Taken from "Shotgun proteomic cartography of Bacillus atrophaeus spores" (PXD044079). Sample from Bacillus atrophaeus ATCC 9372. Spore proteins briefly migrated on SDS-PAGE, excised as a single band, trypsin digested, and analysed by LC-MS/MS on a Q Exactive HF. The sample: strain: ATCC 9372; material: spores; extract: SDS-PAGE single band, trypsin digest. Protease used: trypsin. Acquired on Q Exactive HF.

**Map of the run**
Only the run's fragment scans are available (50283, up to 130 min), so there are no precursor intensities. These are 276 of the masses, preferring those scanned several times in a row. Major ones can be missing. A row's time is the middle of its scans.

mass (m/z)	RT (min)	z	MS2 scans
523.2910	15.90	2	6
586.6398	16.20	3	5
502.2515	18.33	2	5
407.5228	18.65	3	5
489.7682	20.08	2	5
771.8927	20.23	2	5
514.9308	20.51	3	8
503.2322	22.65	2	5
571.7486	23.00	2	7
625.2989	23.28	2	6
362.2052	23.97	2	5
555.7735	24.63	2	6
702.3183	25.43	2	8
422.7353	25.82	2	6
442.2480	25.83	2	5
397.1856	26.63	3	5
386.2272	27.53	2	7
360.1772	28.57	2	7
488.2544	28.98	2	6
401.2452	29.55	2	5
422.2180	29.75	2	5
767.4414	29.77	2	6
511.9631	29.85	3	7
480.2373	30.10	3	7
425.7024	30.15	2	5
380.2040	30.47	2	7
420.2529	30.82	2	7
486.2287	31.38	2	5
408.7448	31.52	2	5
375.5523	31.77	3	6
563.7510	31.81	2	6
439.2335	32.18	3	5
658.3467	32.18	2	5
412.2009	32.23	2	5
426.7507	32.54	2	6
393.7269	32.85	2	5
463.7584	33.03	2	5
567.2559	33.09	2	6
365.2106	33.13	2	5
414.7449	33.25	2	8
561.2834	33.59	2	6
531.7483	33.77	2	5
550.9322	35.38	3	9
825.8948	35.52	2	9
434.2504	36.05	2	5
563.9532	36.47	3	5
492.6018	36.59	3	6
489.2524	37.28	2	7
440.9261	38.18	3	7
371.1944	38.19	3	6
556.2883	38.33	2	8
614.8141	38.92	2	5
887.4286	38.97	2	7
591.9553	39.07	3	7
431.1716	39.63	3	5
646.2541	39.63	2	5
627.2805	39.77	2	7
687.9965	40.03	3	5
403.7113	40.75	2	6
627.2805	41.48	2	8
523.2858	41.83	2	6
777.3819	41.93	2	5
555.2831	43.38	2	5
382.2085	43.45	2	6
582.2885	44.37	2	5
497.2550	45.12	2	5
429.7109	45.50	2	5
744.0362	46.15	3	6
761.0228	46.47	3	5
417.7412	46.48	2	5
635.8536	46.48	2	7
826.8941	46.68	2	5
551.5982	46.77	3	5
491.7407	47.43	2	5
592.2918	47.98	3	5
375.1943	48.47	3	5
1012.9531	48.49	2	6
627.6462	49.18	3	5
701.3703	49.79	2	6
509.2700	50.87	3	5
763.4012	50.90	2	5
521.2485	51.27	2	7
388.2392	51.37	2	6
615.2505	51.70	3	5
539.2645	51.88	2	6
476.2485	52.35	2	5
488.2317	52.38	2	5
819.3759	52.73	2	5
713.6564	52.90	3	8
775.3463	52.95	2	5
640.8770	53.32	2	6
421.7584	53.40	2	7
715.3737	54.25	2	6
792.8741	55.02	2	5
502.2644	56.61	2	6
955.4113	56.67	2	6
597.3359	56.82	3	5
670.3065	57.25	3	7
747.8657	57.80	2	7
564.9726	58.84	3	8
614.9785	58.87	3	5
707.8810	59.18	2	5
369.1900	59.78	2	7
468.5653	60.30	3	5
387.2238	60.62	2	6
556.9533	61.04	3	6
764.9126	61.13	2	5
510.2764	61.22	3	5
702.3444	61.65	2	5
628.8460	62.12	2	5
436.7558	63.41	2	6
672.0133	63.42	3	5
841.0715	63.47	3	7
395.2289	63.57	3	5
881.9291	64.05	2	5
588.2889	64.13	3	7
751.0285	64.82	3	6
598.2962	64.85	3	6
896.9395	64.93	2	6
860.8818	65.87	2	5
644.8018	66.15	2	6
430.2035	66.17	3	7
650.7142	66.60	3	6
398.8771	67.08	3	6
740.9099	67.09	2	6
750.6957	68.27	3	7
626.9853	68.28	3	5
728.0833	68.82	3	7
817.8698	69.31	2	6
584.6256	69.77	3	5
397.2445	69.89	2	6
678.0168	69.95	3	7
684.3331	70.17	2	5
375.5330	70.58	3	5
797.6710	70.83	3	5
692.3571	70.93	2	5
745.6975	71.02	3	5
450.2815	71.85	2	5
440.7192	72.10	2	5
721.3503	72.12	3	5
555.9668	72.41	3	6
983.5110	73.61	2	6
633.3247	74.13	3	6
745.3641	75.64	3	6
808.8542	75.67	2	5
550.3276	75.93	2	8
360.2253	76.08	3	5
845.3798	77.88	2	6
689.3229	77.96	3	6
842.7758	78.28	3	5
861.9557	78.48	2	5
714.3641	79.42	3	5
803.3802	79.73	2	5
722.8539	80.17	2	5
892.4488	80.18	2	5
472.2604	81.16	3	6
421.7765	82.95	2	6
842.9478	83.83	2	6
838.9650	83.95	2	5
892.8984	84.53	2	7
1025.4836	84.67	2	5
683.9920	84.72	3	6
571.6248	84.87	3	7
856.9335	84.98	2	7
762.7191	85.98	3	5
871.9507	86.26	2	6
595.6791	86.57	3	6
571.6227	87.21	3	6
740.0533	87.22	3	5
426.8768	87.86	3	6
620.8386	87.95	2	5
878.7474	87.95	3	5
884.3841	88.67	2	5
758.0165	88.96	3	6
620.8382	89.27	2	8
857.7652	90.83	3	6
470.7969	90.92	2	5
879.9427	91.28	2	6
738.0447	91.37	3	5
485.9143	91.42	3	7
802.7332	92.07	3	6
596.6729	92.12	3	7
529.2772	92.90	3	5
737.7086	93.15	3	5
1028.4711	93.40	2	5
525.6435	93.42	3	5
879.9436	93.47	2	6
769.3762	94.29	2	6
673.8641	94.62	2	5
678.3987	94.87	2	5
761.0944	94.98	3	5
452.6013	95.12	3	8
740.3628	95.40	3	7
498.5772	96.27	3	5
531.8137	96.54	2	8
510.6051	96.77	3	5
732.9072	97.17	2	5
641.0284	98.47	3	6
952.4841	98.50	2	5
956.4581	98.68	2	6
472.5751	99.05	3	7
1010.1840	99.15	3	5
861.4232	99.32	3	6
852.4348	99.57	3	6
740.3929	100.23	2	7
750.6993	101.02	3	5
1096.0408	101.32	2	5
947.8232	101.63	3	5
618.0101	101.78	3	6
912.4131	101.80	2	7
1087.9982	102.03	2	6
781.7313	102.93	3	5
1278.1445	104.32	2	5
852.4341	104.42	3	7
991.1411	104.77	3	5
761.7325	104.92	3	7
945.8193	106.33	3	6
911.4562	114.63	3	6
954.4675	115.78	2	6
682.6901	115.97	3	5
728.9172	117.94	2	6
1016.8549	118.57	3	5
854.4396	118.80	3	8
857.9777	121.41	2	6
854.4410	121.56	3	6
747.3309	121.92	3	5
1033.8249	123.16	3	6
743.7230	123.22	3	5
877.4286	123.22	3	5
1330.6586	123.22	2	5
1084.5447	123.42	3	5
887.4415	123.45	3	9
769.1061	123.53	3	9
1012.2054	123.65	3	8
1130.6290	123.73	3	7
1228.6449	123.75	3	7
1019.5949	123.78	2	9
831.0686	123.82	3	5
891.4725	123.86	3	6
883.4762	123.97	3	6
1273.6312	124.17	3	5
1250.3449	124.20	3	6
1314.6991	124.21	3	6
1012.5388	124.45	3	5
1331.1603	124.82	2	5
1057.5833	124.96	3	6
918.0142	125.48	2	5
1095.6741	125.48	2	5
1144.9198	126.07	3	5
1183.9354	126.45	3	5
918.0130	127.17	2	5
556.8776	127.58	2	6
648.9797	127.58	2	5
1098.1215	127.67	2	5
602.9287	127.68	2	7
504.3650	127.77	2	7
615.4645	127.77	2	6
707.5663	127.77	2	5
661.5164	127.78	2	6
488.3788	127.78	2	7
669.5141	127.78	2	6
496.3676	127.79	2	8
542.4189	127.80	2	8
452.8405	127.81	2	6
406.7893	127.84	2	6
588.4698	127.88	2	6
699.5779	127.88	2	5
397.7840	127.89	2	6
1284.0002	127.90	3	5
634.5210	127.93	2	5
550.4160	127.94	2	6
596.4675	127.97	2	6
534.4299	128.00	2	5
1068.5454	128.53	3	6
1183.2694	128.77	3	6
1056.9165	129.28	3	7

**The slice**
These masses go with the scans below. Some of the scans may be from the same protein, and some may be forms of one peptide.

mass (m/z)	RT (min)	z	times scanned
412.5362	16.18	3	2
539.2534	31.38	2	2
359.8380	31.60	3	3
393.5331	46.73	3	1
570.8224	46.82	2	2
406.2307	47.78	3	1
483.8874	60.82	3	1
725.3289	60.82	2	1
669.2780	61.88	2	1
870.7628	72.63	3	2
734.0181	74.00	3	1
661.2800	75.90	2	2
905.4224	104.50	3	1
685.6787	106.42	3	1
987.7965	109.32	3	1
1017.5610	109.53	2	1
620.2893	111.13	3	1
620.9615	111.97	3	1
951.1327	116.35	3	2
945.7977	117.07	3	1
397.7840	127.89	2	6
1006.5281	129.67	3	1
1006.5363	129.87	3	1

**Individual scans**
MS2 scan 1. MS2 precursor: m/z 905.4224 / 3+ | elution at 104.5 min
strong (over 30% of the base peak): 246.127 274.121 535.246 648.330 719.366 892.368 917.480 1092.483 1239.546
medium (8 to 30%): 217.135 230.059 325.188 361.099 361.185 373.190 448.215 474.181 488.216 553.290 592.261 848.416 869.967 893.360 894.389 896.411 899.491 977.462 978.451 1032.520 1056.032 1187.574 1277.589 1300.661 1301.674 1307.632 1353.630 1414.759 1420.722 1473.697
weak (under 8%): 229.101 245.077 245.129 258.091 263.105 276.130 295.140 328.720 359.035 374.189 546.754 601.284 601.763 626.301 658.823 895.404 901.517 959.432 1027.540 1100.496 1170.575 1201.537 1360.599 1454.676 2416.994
Peaks accounted for:
mz,ion
535.246,y5
1239.546,y11
1092.483,y10
648.330,y6
719.366,y7
977.462,y9
848.416,y8
373.190,internal PFQ
448.215,y4
361.185,y3
546.754,y10(2+)
959.432,y9-H2O
1454.676,b13-H2O
Plausible peptides:
1) SAPFQSLHETC(cam)TLFDEEALSSGER via the M+3 peak (very likely, 90%)
Source protein: tetrahydrofolate synthase (BATR1942_11805, A0ABM5LZM0)

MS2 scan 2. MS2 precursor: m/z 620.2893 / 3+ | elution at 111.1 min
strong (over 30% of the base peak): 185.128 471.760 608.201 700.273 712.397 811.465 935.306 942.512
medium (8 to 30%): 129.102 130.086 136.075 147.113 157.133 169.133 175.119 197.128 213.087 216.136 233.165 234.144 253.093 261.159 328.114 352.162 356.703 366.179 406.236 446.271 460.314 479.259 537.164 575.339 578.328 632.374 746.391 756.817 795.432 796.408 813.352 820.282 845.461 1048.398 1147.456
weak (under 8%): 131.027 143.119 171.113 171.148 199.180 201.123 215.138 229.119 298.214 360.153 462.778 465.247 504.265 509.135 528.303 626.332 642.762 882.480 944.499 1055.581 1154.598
Peaks accounted for:
mz,ion
935.306,b8
608.201,b5
712.397,y6
700.273,b12(2+)
811.465,y7
1048.398,b9
234.144,y2
129.102,y1-H2O
537.164,b4
328.114,internal PDD
356.703,y6(2+)
147.113,y1
756.817,b13(2+)
820.282,b7
575.339,y5
1147.456,b10
130.086,y1-NH3
136.075,Imm-Y
253.093,internal HD
479.259,internal HDLL
813.352,b14(2+)
406.236,y7(2+)
216.136,y2-H2O
213.087,internal PD
460.314,y4
352.162,internal VHD
366.179,internal HDL
642.762,b11(2+)
229.119,internal DI
1154.598,y10
626.332,y11(2+)
201.123,internal LS
465.247,internal DIVH
462.778,y8(2+)
Plausible peptides:
1) M(ox)YED(-h2o)APDDIVHDLLSK (toss-up, 50%)
2) M(ox)YE(-h2o)DAPDDIVHDLLSK (toss-up, 40%)
Localization is not certain.
Source protein: MlpA (BATR1942_06160, A0ABM5LWN6)

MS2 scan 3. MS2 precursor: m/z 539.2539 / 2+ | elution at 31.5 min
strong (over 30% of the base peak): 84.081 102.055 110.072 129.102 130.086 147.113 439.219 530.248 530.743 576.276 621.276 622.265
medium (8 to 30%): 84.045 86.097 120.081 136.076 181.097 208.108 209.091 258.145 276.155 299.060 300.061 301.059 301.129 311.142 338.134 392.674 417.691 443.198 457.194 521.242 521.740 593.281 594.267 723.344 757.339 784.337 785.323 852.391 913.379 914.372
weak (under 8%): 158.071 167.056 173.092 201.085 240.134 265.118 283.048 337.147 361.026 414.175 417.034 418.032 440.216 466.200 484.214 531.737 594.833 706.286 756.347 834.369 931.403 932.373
Peaks accounted for:
mz,ion
530.743,precursor-NH3(2+)
530.248,precursor-H2O(2+)
129.102,y1-H2O
147.113,y1
84.081,Imm-K-NH3
439.219,y3
622.265,b5-NH3
621.276,b5-H2O
130.086,y1-NH3
102.055,Imm-E
576.276,y4
110.072,Imm-H
258.145,y2-H2O
136.076,Imm-Y
209.091,b2-NH3
457.194,b7-H2O(2+)
338.134,b3-NH3
276.155,y2
914.372,b7-NH3
208.108,b2-H2O
311.142,b5-H2O(2+)
785.323,b6-NH3
913.379,b7-H2O
852.391,y6
723.344,y5
784.337,b6-H2O
84.045,Imm-E-H2O
417.691,y6-H2O(2+)
392.674,b6-H2O(2+)
301.129,internal HY
120.081,Imm-F
834.369,y6-H2O
466.200,b7(2+)
414.175,internal EFH
484.214,b4-H2O
337.147,b3-H2O
Plausible peptides:
1) QPEFHYEK (near certain, 99%)
Source protein: MlpA (BATR1942_06160, A0ABM5LWN6)

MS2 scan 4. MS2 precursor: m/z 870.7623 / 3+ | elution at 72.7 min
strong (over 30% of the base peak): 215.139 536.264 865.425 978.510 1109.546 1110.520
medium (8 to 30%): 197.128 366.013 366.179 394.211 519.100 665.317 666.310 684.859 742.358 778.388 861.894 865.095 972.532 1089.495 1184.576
Peaks accounted for:
mz,ion
865.425,y8
978.510,y9
1109.546,y10
215.139,a2
536.264,y5
865.095,precursor-NH3(3+)
1184.576,y21(2+)
778.388,y7
1089.495,b9
665.317,y6
742.358,b13-H2O(2+)
Plausible peptides:
1) ELENSKEQMKGNLMLSLESTNSK (very likely, 90%)
Source protein: MlpA (BATR1942_06160, A0ABM5LWN6)

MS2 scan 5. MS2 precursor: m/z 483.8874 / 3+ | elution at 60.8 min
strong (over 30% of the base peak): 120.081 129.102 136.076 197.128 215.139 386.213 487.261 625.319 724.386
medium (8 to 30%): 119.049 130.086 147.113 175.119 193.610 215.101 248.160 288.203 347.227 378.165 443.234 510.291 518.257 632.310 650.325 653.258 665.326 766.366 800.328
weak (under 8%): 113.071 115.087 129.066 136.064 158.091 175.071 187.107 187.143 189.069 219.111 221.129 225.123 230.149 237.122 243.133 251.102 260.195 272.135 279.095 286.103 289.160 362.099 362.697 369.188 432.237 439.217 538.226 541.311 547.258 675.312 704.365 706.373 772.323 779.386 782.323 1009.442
Peaks accounted for:
mz,ion
136.076,Imm-Y
386.213,y3
120.081,Imm-F
487.261,y4
175.119,y1
650.325,y5
653.258,b5
800.328,b6
632.310,y5-H2O
193.610,y3(2+)
272.135,y2-NH3
369.188,y3-NH3
538.226,b4
362.099,internal MDD
779.386,y6-H2O
1009.442,y8-H2O
158.091,y1-NH3
289.160,y2
782.323,b6-H2O
Plausible peptides:
1) KYMDDFYTPNR (near certain, 99%)
Source protein: MlpA (BATR1942_06160, A0ABM5LWN6)
Probable second peptide in the scan: EIVDYVTK [z=2] - y1 147.113, b2 243.133, y2 248.160, y3 347.227, y4 510.291, y5 625.319, y6 724.386

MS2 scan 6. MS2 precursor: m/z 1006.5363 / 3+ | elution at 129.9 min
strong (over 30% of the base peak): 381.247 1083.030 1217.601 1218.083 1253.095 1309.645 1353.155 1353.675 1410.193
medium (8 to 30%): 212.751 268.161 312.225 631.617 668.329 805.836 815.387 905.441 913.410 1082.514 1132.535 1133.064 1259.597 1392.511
Peaks accounted for:
mz,ion
1217.601,y21(2+)
1253.095,y22(2+)
381.247,b4-H2O
1353.155,y24(2+)
1309.645,y23(2+)
1082.514,y18(2+)
668.329,y6
312.225,b3
815.387,y7
Plausible peptides:
1) VVISIAGNVTDSFIKDVEKWFGTYEAK via the M+1 peak (very likely, 90%)
Source protein: MlpA (BATR1942_06160, A0ABM5LWN6)

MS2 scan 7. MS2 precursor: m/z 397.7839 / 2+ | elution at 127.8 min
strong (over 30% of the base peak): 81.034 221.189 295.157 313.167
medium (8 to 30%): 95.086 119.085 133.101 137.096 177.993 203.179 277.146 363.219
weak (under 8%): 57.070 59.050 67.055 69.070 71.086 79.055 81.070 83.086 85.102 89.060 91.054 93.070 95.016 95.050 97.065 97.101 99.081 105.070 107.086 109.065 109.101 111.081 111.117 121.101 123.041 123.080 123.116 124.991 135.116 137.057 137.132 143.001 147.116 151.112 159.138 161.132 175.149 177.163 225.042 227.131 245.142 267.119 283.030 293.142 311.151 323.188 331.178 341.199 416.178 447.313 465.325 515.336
Peaks accounted for: no assignments
Plausible peptides: no reliable match

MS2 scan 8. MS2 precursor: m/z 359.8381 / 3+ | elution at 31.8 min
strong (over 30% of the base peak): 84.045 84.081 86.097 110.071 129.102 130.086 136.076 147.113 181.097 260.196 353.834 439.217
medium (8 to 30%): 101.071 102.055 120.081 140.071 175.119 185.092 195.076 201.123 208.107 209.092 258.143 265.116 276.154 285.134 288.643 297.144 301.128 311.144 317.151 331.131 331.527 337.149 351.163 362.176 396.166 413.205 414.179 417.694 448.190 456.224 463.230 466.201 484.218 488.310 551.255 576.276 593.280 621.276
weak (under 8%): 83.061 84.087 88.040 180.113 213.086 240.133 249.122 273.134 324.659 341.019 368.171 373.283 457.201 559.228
The same neutral mass as scan 3, at another charge and at about the same time. Recurring here: scan 3's b7(2+), y1, y2, y3 and y4.
Peaks accounted for:
mz,ion
84.081,Imm-K-NH3
147.113,y1
110.071,Imm-H
129.102,y1-H2O
136.076,Imm-Y
130.086,y1-NH3
84.045,Imm-E-H2O
353.834,precursor-H2O(3+)
439.217,y3
102.055,Imm-E
417.694,y6-H2O(2+)
484.218,b4-H2O
120.081,Imm-F
621.276,b5-H2O
288.643,y4(2+)
208.107,b2-H2O
311.144,b5-H2O(2+)
209.092,b2-NH3
337.149,b3-H2O
258.143,y2-H2O
396.166,internal EFH-H2O
301.128,internal HY
576.276,y4
276.154,y2
466.201,b7(2+)
362.176,y5(2+)
285.134,internal FH
317.151,y7(3+)
101.071,a1
414.179,internal EFH
273.134,internal HY-CO
Plausible peptides:
1) QPEFHYEK (near certain, 99%)
Source protein: MlpA (BATR1942_06160, A0ABM5LWN6)

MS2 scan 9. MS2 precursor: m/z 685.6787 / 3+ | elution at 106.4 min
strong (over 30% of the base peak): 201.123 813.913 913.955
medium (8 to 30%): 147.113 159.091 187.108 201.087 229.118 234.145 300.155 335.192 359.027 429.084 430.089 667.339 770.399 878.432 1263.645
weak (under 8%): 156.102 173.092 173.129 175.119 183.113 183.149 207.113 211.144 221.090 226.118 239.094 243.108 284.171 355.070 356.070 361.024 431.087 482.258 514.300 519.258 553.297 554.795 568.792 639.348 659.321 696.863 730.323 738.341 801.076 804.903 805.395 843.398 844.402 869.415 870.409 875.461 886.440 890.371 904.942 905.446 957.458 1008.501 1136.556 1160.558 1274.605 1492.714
Peaks accounted for:
mz,ion
201.123,a2
913.955,y17(2+)
813.913,y15(2+)
229.118,b2
878.432,y16(2+)
335.192,y3
201.087,internal AE
770.399,y14(2+)
667.339,y6
147.113,y1
234.145,y2
300.155,b3
905.446,y17-NH3(2+)
639.348,y12(2+)
1008.501,y10
553.297,y5
805.395,y15-NH3(2+)
904.942,y17-H2O(2+)
482.258,y4
696.863,y13(2+)
173.092,internal AE-CO
804.903,y15-H2O(2+)
243.108,internal GGQ
Plausible peptides:
1) DIAESFDRIGGQVNAFTSK (near certain, 99%)
Source protein: MlpA (BATR1942_06160, A0ABM5LWN6)

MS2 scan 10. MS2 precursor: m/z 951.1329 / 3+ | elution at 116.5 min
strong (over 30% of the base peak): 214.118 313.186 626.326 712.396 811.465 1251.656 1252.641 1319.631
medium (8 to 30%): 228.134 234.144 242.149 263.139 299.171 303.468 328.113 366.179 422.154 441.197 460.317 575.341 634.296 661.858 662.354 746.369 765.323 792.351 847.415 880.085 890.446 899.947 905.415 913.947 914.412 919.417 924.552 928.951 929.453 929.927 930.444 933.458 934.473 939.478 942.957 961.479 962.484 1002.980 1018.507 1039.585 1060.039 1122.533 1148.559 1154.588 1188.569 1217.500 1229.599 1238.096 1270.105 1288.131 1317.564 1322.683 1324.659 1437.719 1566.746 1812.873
Peaks accounted for:
mz,ion
214.118,b2
1251.656,y11
313.186,b3
626.326,y11(2+)
712.396,y6
1319.631,y22(2+)
811.465,y7
1322.683,y12
1270.105,y21(2+)
847.415,b7
1154.588,y10
662.354,y12(2+) isotope
1188.569,y20(2+)
1437.719,y13
792.351,b13-NH3(2+)
234.144,y2
1039.585,y9
1238.096,y21-CH4SO(2+)
328.113,internal PDD
661.858,y12(2+)
924.552,y8
460.317,y4
880.085,y22(3+)
575.341,y5
929.927,y16-H2O(2+)
1122.533,b9
1566.746,y14
1002.980,y17(2+)
441.197,internal PDDI
263.139,internal VY
422.154,internal YEE
366.179,internal HDL
634.296,b10-H2O(2+)
Plausible peptides:
1) NVVYEEIKM(ox)YEDAPDDIVHDLLSK (near certain, 99%)
Source protein: MlpA (BATR1942_06160, A0ABM5LWN6)

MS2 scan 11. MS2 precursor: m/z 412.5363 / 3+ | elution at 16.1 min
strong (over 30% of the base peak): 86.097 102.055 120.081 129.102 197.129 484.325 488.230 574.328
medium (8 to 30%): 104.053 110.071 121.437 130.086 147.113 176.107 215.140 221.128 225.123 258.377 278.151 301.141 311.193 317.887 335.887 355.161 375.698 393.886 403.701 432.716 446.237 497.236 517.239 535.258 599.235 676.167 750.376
Peaks accounted for:
mz,ion
129.102,y1-H2O
86.097,Imm-L/I
488.230,y8-H2O(2+)
102.055,a1
147.113,y1
497.236,y8(2+)
130.086,y1-NH3
750.376,y6
535.258,y4
225.123,b2-H2O
215.140,a2
375.698,y6(2+)
432.716,y7(2+)
517.239,y4-H2O
278.151,y2
104.053,Imm-M
Plausible peptides:
1) ELENSKEQMK (near certain, 99%)
Source protein: MlpA (BATR1942_06160, A0ABM5LWN6)

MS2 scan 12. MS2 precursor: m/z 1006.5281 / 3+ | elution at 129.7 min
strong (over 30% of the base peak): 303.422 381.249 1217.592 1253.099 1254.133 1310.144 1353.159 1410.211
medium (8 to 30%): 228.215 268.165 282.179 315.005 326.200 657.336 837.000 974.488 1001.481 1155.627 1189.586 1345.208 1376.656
Peaks accounted for:
mz,ion
1217.592,y21(2+)
1253.099,y22(2+)
1353.159,y24(2+)
1254.133,b23(2+)
381.249,b4-H2O
1001.481,y8
974.488,y16(2+)
Plausible peptides:
1) VVISIAGNVTDSFIKDVEKWFGTYEAK via the M+1 peak (toss-up, 60%)
Source protein: MlpA (BATR1942_06160, A0ABM5LWN6), if the peptide is right

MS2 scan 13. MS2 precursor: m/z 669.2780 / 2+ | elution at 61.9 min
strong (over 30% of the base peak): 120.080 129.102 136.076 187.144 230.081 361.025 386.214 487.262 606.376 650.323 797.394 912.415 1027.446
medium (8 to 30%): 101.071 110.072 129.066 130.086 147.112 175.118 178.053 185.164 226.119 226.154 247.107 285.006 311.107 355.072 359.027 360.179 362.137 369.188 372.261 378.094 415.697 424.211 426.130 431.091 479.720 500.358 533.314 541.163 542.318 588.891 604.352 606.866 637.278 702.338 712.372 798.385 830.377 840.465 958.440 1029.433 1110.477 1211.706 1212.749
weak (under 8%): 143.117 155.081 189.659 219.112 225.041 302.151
Compared with scan 5, this peptide measures about 112.10 Da lighter. The peaks in common include that scan's y1, y3, y4 and y5. Moved by the same mass: that scan's b4 to 426.130 (b3 here), b5 to 541.163 (b4 here).
Peaks accounted for:
mz,ion
136.076,Imm-Y
1027.446,y8
650.323,y5
386.214,y3
797.394,y6
487.262,y4
120.080,Imm-F
912.415,y7
175.118,y1
247.107,b2-CH4SO
311.107,b2
426.130,b3
369.188,y3-NH3
637.278,precursor-CH4SO(2+)
541.163,b4
378.094,internal M(ox)DD
1110.477,y9-CH4SO
Plausible peptides:
1) YM(ox)DDFYTPNR (near certain, 99%)
Source protein: MlpA (BATR1942_06160, A0ABM5LWN6)

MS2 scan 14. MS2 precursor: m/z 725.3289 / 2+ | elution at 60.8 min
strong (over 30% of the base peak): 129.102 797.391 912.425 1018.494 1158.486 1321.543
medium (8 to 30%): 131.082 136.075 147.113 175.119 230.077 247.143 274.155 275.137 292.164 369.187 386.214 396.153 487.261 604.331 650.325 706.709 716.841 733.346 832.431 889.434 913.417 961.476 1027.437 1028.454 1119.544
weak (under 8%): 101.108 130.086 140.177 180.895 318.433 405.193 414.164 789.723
The same neutral mass as scan 5, in a different charge state and at about the same time. Recurring here: that scan's y1, y3, y4 and y5.
Peaks accounted for:
mz,ion
1158.486,y9
1321.543,y10
797.391,y6
912.425,y7
1027.437,y8
136.075,Imm-Y
386.214,y3
650.325,y5
175.119,y1
487.261,y4
292.164,b2
275.137,b2-NH3
369.187,y3-NH3
274.155,b2-H2O
405.193,b3-H2O
101.108,a1
Plausible peptides:
1) KYMDDFYTPNR (near certain, 99%)
Source protein: MlpA (BATR1942_06160, A0ABM5LWN6)
Probable second peptide in the scan: GDGTTGEDITENLK [z=2] - y1 147.113, b3 230.077, y5 604.331, y8 961.476, y10 1119.544

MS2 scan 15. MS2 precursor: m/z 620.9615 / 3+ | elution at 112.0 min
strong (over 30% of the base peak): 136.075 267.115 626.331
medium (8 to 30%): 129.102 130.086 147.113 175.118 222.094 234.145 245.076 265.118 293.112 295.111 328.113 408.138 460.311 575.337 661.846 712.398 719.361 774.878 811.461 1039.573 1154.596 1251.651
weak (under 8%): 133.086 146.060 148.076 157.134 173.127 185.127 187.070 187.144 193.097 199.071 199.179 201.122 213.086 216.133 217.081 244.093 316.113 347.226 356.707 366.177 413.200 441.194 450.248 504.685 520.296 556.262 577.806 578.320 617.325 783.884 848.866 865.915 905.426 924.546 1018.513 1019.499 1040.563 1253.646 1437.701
Relative to scan 10, this peptide measures about 990.51 Da lighter. The peaks in common include that scan's y7, y8, y9, y10, y11, y11(2+), y12(2+) and y13.
Peaks accounted for:
mz,ion
267.115,a2
626.331,y11(2+)
136.075,Imm-Y
712.398,y6
1251.651,y11
811.461,y7
328.113,internal PDD
234.145,y2
129.102,y1-H2O
661.846,y12(2+)
408.138,internal YED
295.111,b2
774.878,y14-H2O(2+)
265.118,internal YE-CO
147.113,y1
575.337,y5
1039.573,y9
460.311,y4
1154.596,y10
719.361,y13(2+)
245.076,internal ED
293.112,internal YE
130.086,y1-NH3
783.884,y14(2+)
213.086,internal PD
617.325,y11-H2O(2+)
347.226,y3
217.081,internal ED-CO
441.194,internal PDDI
216.133,y2-H2O
924.546,y8
848.866,b15-H2O(2+)
201.122,internal LS
1437.701,y13
356.707,y6(2+)
366.177,internal HDL
577.806,y10(2+)
520.296,y9(2+)
173.127,internal LS-CO
316.113,internal EDA
187.070,internal DA
Plausible peptides:
1) MYEDAPDDIVHDLLSK (near certain, 99%)
Source protein: MlpA (BATR1942_06160, A0ABM5LWN6)

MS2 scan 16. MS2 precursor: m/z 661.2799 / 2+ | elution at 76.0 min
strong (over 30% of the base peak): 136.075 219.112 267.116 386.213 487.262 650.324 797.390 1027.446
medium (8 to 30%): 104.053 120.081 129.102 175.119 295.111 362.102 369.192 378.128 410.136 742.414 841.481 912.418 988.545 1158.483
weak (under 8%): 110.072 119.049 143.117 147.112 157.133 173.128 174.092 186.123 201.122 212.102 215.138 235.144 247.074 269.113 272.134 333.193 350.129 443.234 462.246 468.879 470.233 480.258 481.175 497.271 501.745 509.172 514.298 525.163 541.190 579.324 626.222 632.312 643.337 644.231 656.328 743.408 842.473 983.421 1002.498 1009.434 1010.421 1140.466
Relative to scan 13, this peptide measures about 16.00 Da lighter. Recurring here: scan 13's y1, y3, y4, y5, y6, y7 and y8. Shifted by that mass: scan 13's b2 to 295.111, b3 to 410.136, b4 to 525.163.
Peaks accounted for:
mz,ion
1027.446,y8
267.116,a2
136.075,Imm-Y
650.324,y5
797.390,y6
386.213,y3
487.262,y4
912.418,y7
295.111,b2
1158.483,y9
175.119,y1
120.081,Imm-F
378.128,internal DDF
362.102,internal MDD
104.053,Imm-M
410.136,b3
525.163,b4
1010.421,y8-NH3
1009.434,y8-H2O
632.312,y5-H2O
470.233,y4-NH3
212.102,internal PN
541.190,internal DDFY
247.074,internal MD
272.134,y2-NH3
1140.466,y9-H2O
509.172,internal MDDF
Plausible peptides:
1) YMDDFYTPNR (near certain, 99%)
Source protein: MlpA (BATR1942_06160, A0ABM5LWN6)

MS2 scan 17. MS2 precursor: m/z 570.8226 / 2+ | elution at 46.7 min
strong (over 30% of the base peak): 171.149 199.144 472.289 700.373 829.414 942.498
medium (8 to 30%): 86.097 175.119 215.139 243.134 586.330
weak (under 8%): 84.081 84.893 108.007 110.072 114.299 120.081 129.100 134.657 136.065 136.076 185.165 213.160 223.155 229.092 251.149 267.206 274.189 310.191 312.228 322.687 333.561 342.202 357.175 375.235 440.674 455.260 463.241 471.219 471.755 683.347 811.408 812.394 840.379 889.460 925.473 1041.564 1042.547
Peaks accounted for:
mz,ion
171.149,a2
942.498,y8
199.144,b2
700.373,y6
829.414,y7
472.289,y4
86.097,Imm-L/I
586.330,y5
243.134,internal LE
215.139,internal LE-CO
175.119,y1
185.165,internal VL-CO
312.228,b3
1041.564,y9
812.394,y7-NH3
471.755,y8(2+)
811.408,y7-H2O
683.347,y6-NH3
213.160,internal VL
375.235,y3
229.092,internal NN
357.175,internal LEN
463.241,y8-NH3(2+)
471.219,internal LENN
455.260,y4-NH3
925.473,y8-NH3
274.189,y2
342.202,internal VLE
Plausible peptides:
1) VVLENNPTVR (near certain, 99%)
Source protein: MlpA (BATR1942_06160, A0ABM5LWN6)

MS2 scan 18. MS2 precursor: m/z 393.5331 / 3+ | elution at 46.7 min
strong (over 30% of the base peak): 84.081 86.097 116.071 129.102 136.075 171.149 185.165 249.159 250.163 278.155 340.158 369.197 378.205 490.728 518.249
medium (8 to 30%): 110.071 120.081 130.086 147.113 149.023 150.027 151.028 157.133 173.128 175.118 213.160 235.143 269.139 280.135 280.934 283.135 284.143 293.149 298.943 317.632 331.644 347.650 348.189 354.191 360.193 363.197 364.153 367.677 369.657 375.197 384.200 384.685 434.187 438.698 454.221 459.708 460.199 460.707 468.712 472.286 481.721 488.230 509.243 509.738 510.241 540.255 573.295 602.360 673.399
Peaks accounted for:
mz,ion
86.097,Imm-L/I
171.149,a2
490.728,y8(2+)
540.255,y9(2+)
175.118,y1
472.286,y4
481.721,y8-H2O(2+)
434.187,y7(2+)
Plausible peptides:
1) VVLENNPTVR and a calcium ion in place of two protons (+37.947 Da), position not fixed by the fragments (toss-up, 50%)
Source protein: MlpA (BATR1942_06160, A0ABM5LWN6), if the peptide is right

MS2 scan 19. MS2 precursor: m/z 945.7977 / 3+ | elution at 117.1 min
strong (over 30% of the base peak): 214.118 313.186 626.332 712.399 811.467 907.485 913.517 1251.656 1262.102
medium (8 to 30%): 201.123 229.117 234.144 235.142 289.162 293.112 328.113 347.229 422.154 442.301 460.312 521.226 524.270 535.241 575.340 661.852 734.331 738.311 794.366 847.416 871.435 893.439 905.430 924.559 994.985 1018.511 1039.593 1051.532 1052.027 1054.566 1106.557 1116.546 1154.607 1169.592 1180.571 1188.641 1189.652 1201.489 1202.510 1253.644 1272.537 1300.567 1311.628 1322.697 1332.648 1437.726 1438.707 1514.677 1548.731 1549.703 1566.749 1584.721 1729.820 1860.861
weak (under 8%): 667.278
Against scan 10, this peptide measures about 16.01 Da lighter. Shared peaks include that scan's y8, y10, y11, y11(2+), y12, y12(2+), y13 and y14. Shifted by that mass, divided by the ion's charge: that scan's y17(2+) to 994.985, y20(2+) to 1180.571, y21(2+) to 1262.102, y22(2+) to 1311.628.
Peaks accounted for:
mz,ion
214.118,b2
1251.656,y11
313.186,b3
626.332,y11(2+)
712.399,y6
811.467,y7
1262.102,y21(2+)
1311.628,y22(2+)
1322.697,y12
422.154,internal YEE
575.340,y5
924.559,y8
234.144,y2
1437.726,y13
1729.820,y15
328.113,internal PDD
460.312,y4
1154.607,y10
661.852,y12(2+)
1566.749,y14
229.117,internal DI
442.301,y4-H2O
1860.861,y16
994.985,y17(2+)
1106.557,b9
1180.571,y20(2+)
734.331,b6
1052.027,y18(2+) isotope
521.226,internal VYEE
535.241,internal YEEI
293.112,internal YE
201.123,internal LS
347.229,y3
847.416,b7
1584.721,b13
1051.532,y18(2+)
Plausible peptides:
1) NVVYEEIKMYEDAPDDIVHDLLSK (near certain, 99%)
Source protein: MlpA (BATR1942_06160, A0ABM5LWN6)

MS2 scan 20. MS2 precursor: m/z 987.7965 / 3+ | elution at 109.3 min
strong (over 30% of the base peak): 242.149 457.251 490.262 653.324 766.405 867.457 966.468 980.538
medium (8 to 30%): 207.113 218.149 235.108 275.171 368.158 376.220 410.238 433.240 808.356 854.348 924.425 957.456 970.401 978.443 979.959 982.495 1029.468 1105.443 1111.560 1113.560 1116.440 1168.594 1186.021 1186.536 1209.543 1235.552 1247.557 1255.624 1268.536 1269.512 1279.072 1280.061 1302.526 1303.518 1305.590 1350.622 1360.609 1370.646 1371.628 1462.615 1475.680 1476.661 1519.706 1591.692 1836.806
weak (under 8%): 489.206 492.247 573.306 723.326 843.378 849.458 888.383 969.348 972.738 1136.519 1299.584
Peaks accounted for:
mz,ion
867.457,y9
653.324,y7
490.262,y6
766.405,y8
980.538,y10
242.149,b3
1168.594,y12
1255.624,y13
1111.560,y11
1370.646,y14
275.171,y3
1591.692,b14
978.443,y19-H2O(2+)
376.220,y4
1279.072,y24(2+)
207.113,internal AY-CO
1836.806,y18
1186.021,y22(2+)
433.240,y5
235.108,internal AY
1360.609,y25(2+)
1235.552,y23(2+)
218.149,y2
849.458,y9-H2O
492.247,b5
1299.584,b12
573.306,b6-H2O
888.383,b16-H2O(2+)
Plausible peptides:
1) GLAYSVFSYHSSYEDSGMLTIYGGTGAK (near certain, 99%)
Source protein: MlpA (BATR1942_06160, A0ABM5LWN6)

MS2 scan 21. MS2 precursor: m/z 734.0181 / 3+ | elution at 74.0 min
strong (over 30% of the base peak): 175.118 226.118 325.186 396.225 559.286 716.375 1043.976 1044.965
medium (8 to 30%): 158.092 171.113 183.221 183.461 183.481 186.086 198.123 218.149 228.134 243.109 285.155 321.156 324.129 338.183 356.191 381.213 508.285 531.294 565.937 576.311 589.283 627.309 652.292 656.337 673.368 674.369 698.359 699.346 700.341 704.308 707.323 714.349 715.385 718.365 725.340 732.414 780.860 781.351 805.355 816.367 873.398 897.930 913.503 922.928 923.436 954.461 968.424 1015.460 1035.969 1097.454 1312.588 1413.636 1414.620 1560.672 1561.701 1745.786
Peaks accounted for:
mz,ion
1043.976,y18(2+)
873.398,y14(2+)
171.113,b2
923.436,y15(2+) isotope
218.149,y2
816.367,y13(2+)
243.109,internal GGQ
1312.588,y10
922.928,y15(2+)
707.323,y11(2+)
1413.636,y11
780.860,y12(2+)
381.213,y3
1015.460,y17(2+)
1097.454,y8
968.424,y7
704.308,y5
285.155,internal GQV
805.355,y6
1745.786,y14
228.134,b3
356.191,b4
338.183,b4-H2O
698.359,b13(2+)
Plausible peptides:
1) IGGQVNAFTSKEYTC(cam)YYAK (near certain, 99%)
Source protein: MlpA (BATR1942_06160, A0ABM5LWN6)

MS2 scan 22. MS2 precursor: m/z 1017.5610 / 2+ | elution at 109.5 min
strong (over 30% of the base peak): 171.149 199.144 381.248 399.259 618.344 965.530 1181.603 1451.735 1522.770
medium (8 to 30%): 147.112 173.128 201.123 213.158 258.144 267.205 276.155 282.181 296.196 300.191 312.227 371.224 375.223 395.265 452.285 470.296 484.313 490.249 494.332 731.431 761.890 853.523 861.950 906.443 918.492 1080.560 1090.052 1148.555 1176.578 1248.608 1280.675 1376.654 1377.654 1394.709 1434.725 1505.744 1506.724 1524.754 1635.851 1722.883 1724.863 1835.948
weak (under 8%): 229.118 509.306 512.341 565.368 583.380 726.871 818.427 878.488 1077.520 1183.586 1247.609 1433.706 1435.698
Peaks accounted for:
mz,ion
1522.770,y14
381.248,b4-H2O
1451.735,y13
199.144,b2
1181.603,y10
399.259,b4
965.530,y8
171.149,a2
618.344,y5
494.332,b5-H2O
1722.883,y16
490.249,y4
1394.709,y12
1280.675,y11
312.227,b3
201.123,internal IS
918.492,y17(2+)
1080.560,y9
282.181,internal VIS-H2O
861.950,y16(2+)
1635.851,y15
1505.744,y14-NH3
761.890,y14(2+)
731.431,y6
375.223,y3
258.144,y2-H2O
853.523,b9
276.155,y2
1434.725,y13-NH3
147.112,y1
1835.948,y17
173.128,internal IS-CO
300.191,internal VIS
213.158,internal VI
818.427,y15(2+)
512.341,b5
583.380,b6
565.368,b6-H2O
878.488,y7
229.118,internal VE
1433.706,y13-H2O
Plausible peptides:
1) VVISIAGNVTDSFIKDVEK (near certain, 99%)
Source protein: MlpA (BATR1942_06160, A0ABM5LWN6)

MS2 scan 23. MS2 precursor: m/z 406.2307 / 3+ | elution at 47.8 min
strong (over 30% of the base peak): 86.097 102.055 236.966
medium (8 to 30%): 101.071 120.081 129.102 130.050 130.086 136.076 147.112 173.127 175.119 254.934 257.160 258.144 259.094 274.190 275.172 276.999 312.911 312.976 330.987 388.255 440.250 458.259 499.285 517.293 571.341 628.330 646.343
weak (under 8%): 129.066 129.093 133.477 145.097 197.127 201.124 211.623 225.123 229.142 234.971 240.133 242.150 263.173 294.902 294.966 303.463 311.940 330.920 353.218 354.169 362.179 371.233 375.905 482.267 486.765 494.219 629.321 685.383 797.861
Peaks accounted for:
mz,ion
86.097,Imm-L/I
102.055,Imm-E
129.102,y1-H2O
646.343,y5
458.259,b4
147.112,y1
517.293,y4
258.144,y2-NH3
440.250,b4-H2O
628.330,y5-H2O
571.341,b5
388.255,y3
499.285,y4-H2O
101.071,Imm-Q
275.172,y2
257.160,y2-H2O
259.094,internal EE
173.127,internal SI-CO
130.086,y1-NH3
371.233,b3
629.321,y5-NH3
242.150,internal LQ
353.218,b3-H2O
201.124,internal SI
Plausible peptides:
1) KLESIEELQK (near certain, 99%)
Source protein: Thiol-disulfide oxidoreductase with thioredoxin domain (BATR1942_12725, A0ABN3ZCP0)

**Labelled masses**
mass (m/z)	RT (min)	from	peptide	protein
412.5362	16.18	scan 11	ELENSKEQMK	MlpA (A0ABM5LWN6)
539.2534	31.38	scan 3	QPEFHYEK	MlpA (A0ABM5LWN6)
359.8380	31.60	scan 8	QPEFHYEK	MlpA (A0ABM5LWN6)
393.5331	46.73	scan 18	VVLENNPTVR with a calcium ion in place of two protons (+37.947 Da); the site is not settled (only a guess)	MlpA (A0ABM5LWN6), if the peptide is right
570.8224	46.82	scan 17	VVLENNPTVR	MlpA (A0ABM5LWN6)
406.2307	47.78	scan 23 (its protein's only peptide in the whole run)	KLESIEELQK	Thiol-disulfide oxidoreductase with thioredoxin domain (A0ABN3ZCP0) (rests on one peptide)
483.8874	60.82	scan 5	KYMDDFYTPNR	MlpA (A0ABM5LWN6)
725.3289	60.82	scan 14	KYMDDFYTPNR	MlpA (A0ABM5LWN6)
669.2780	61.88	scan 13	YM(ox)DDFYTPNR	MlpA (A0ABM5LWN6)
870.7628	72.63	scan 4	ELENSKEQMKGNLMLSLESTNSK	MlpA (A0ABM5LWN6)
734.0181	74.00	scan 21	IGGQVNAFTSKEYTC(cam)YYAK	MlpA (A0ABM5LWN6)
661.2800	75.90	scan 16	YMDDFYTPNR	MlpA (A0ABM5LWN6)
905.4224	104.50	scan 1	SAPFQSLHETC(cam)TLFDEEALSSGER via the M+3 peak	tetrahydrofolate synthase (A0ABM5LZM0)
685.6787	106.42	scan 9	DIAESFDRIGGQVNAFTSK	MlpA (A0ABM5LWN6)
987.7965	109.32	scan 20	GLAYSVFSYHSSYEDSGMLTIYGGTGAK	MlpA (A0ABM5LWN6)
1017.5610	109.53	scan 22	VVISIAGNVTDSFIKDVEK	MlpA (A0ABM5LWN6)
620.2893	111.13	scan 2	M(ox)YED(-h2o)APDDIVHDLLSK (site uncertain)	MlpA (A0ABM5LWN6)
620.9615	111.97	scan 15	MYEDAPDDIVHDLLSK	MlpA (A0ABM5LWN6)
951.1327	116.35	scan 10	NVVYEEIKM(ox)YEDAPDDIVHDLLSK	MlpA (A0ABM5LWN6)
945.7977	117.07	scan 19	NVVYEEIKMYEDAPDDIVHDLLSK	MlpA (A0ABM5LWN6)
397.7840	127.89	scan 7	no label	-
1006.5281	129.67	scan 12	VVISIAGNVTDSFIKDVEKWFGTYEAK via the M+1 peak (uncertain)	MlpA (A0ABM5LWN6), if the peptide is right
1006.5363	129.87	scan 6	VVISIAGNVTDSFIKDVEKWFGTYEAK via the M+1 peak	MlpA (A0ABM5LWN6)

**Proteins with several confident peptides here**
- Scans 2, 3, 4, 5, 6, 8, 9, 10, 11, 13, 14, 15, 16, 17, 19, 20, 21 and 22: 13 peptides of MlpA (BATR1942_06160, A0ABM5LWN6). These scans cover residues 13-22, 63-89, 121-144, 173-210, 218-225, 278-305 and 330-352 of its 410 residues. Scans 12 and 18 may belong here too.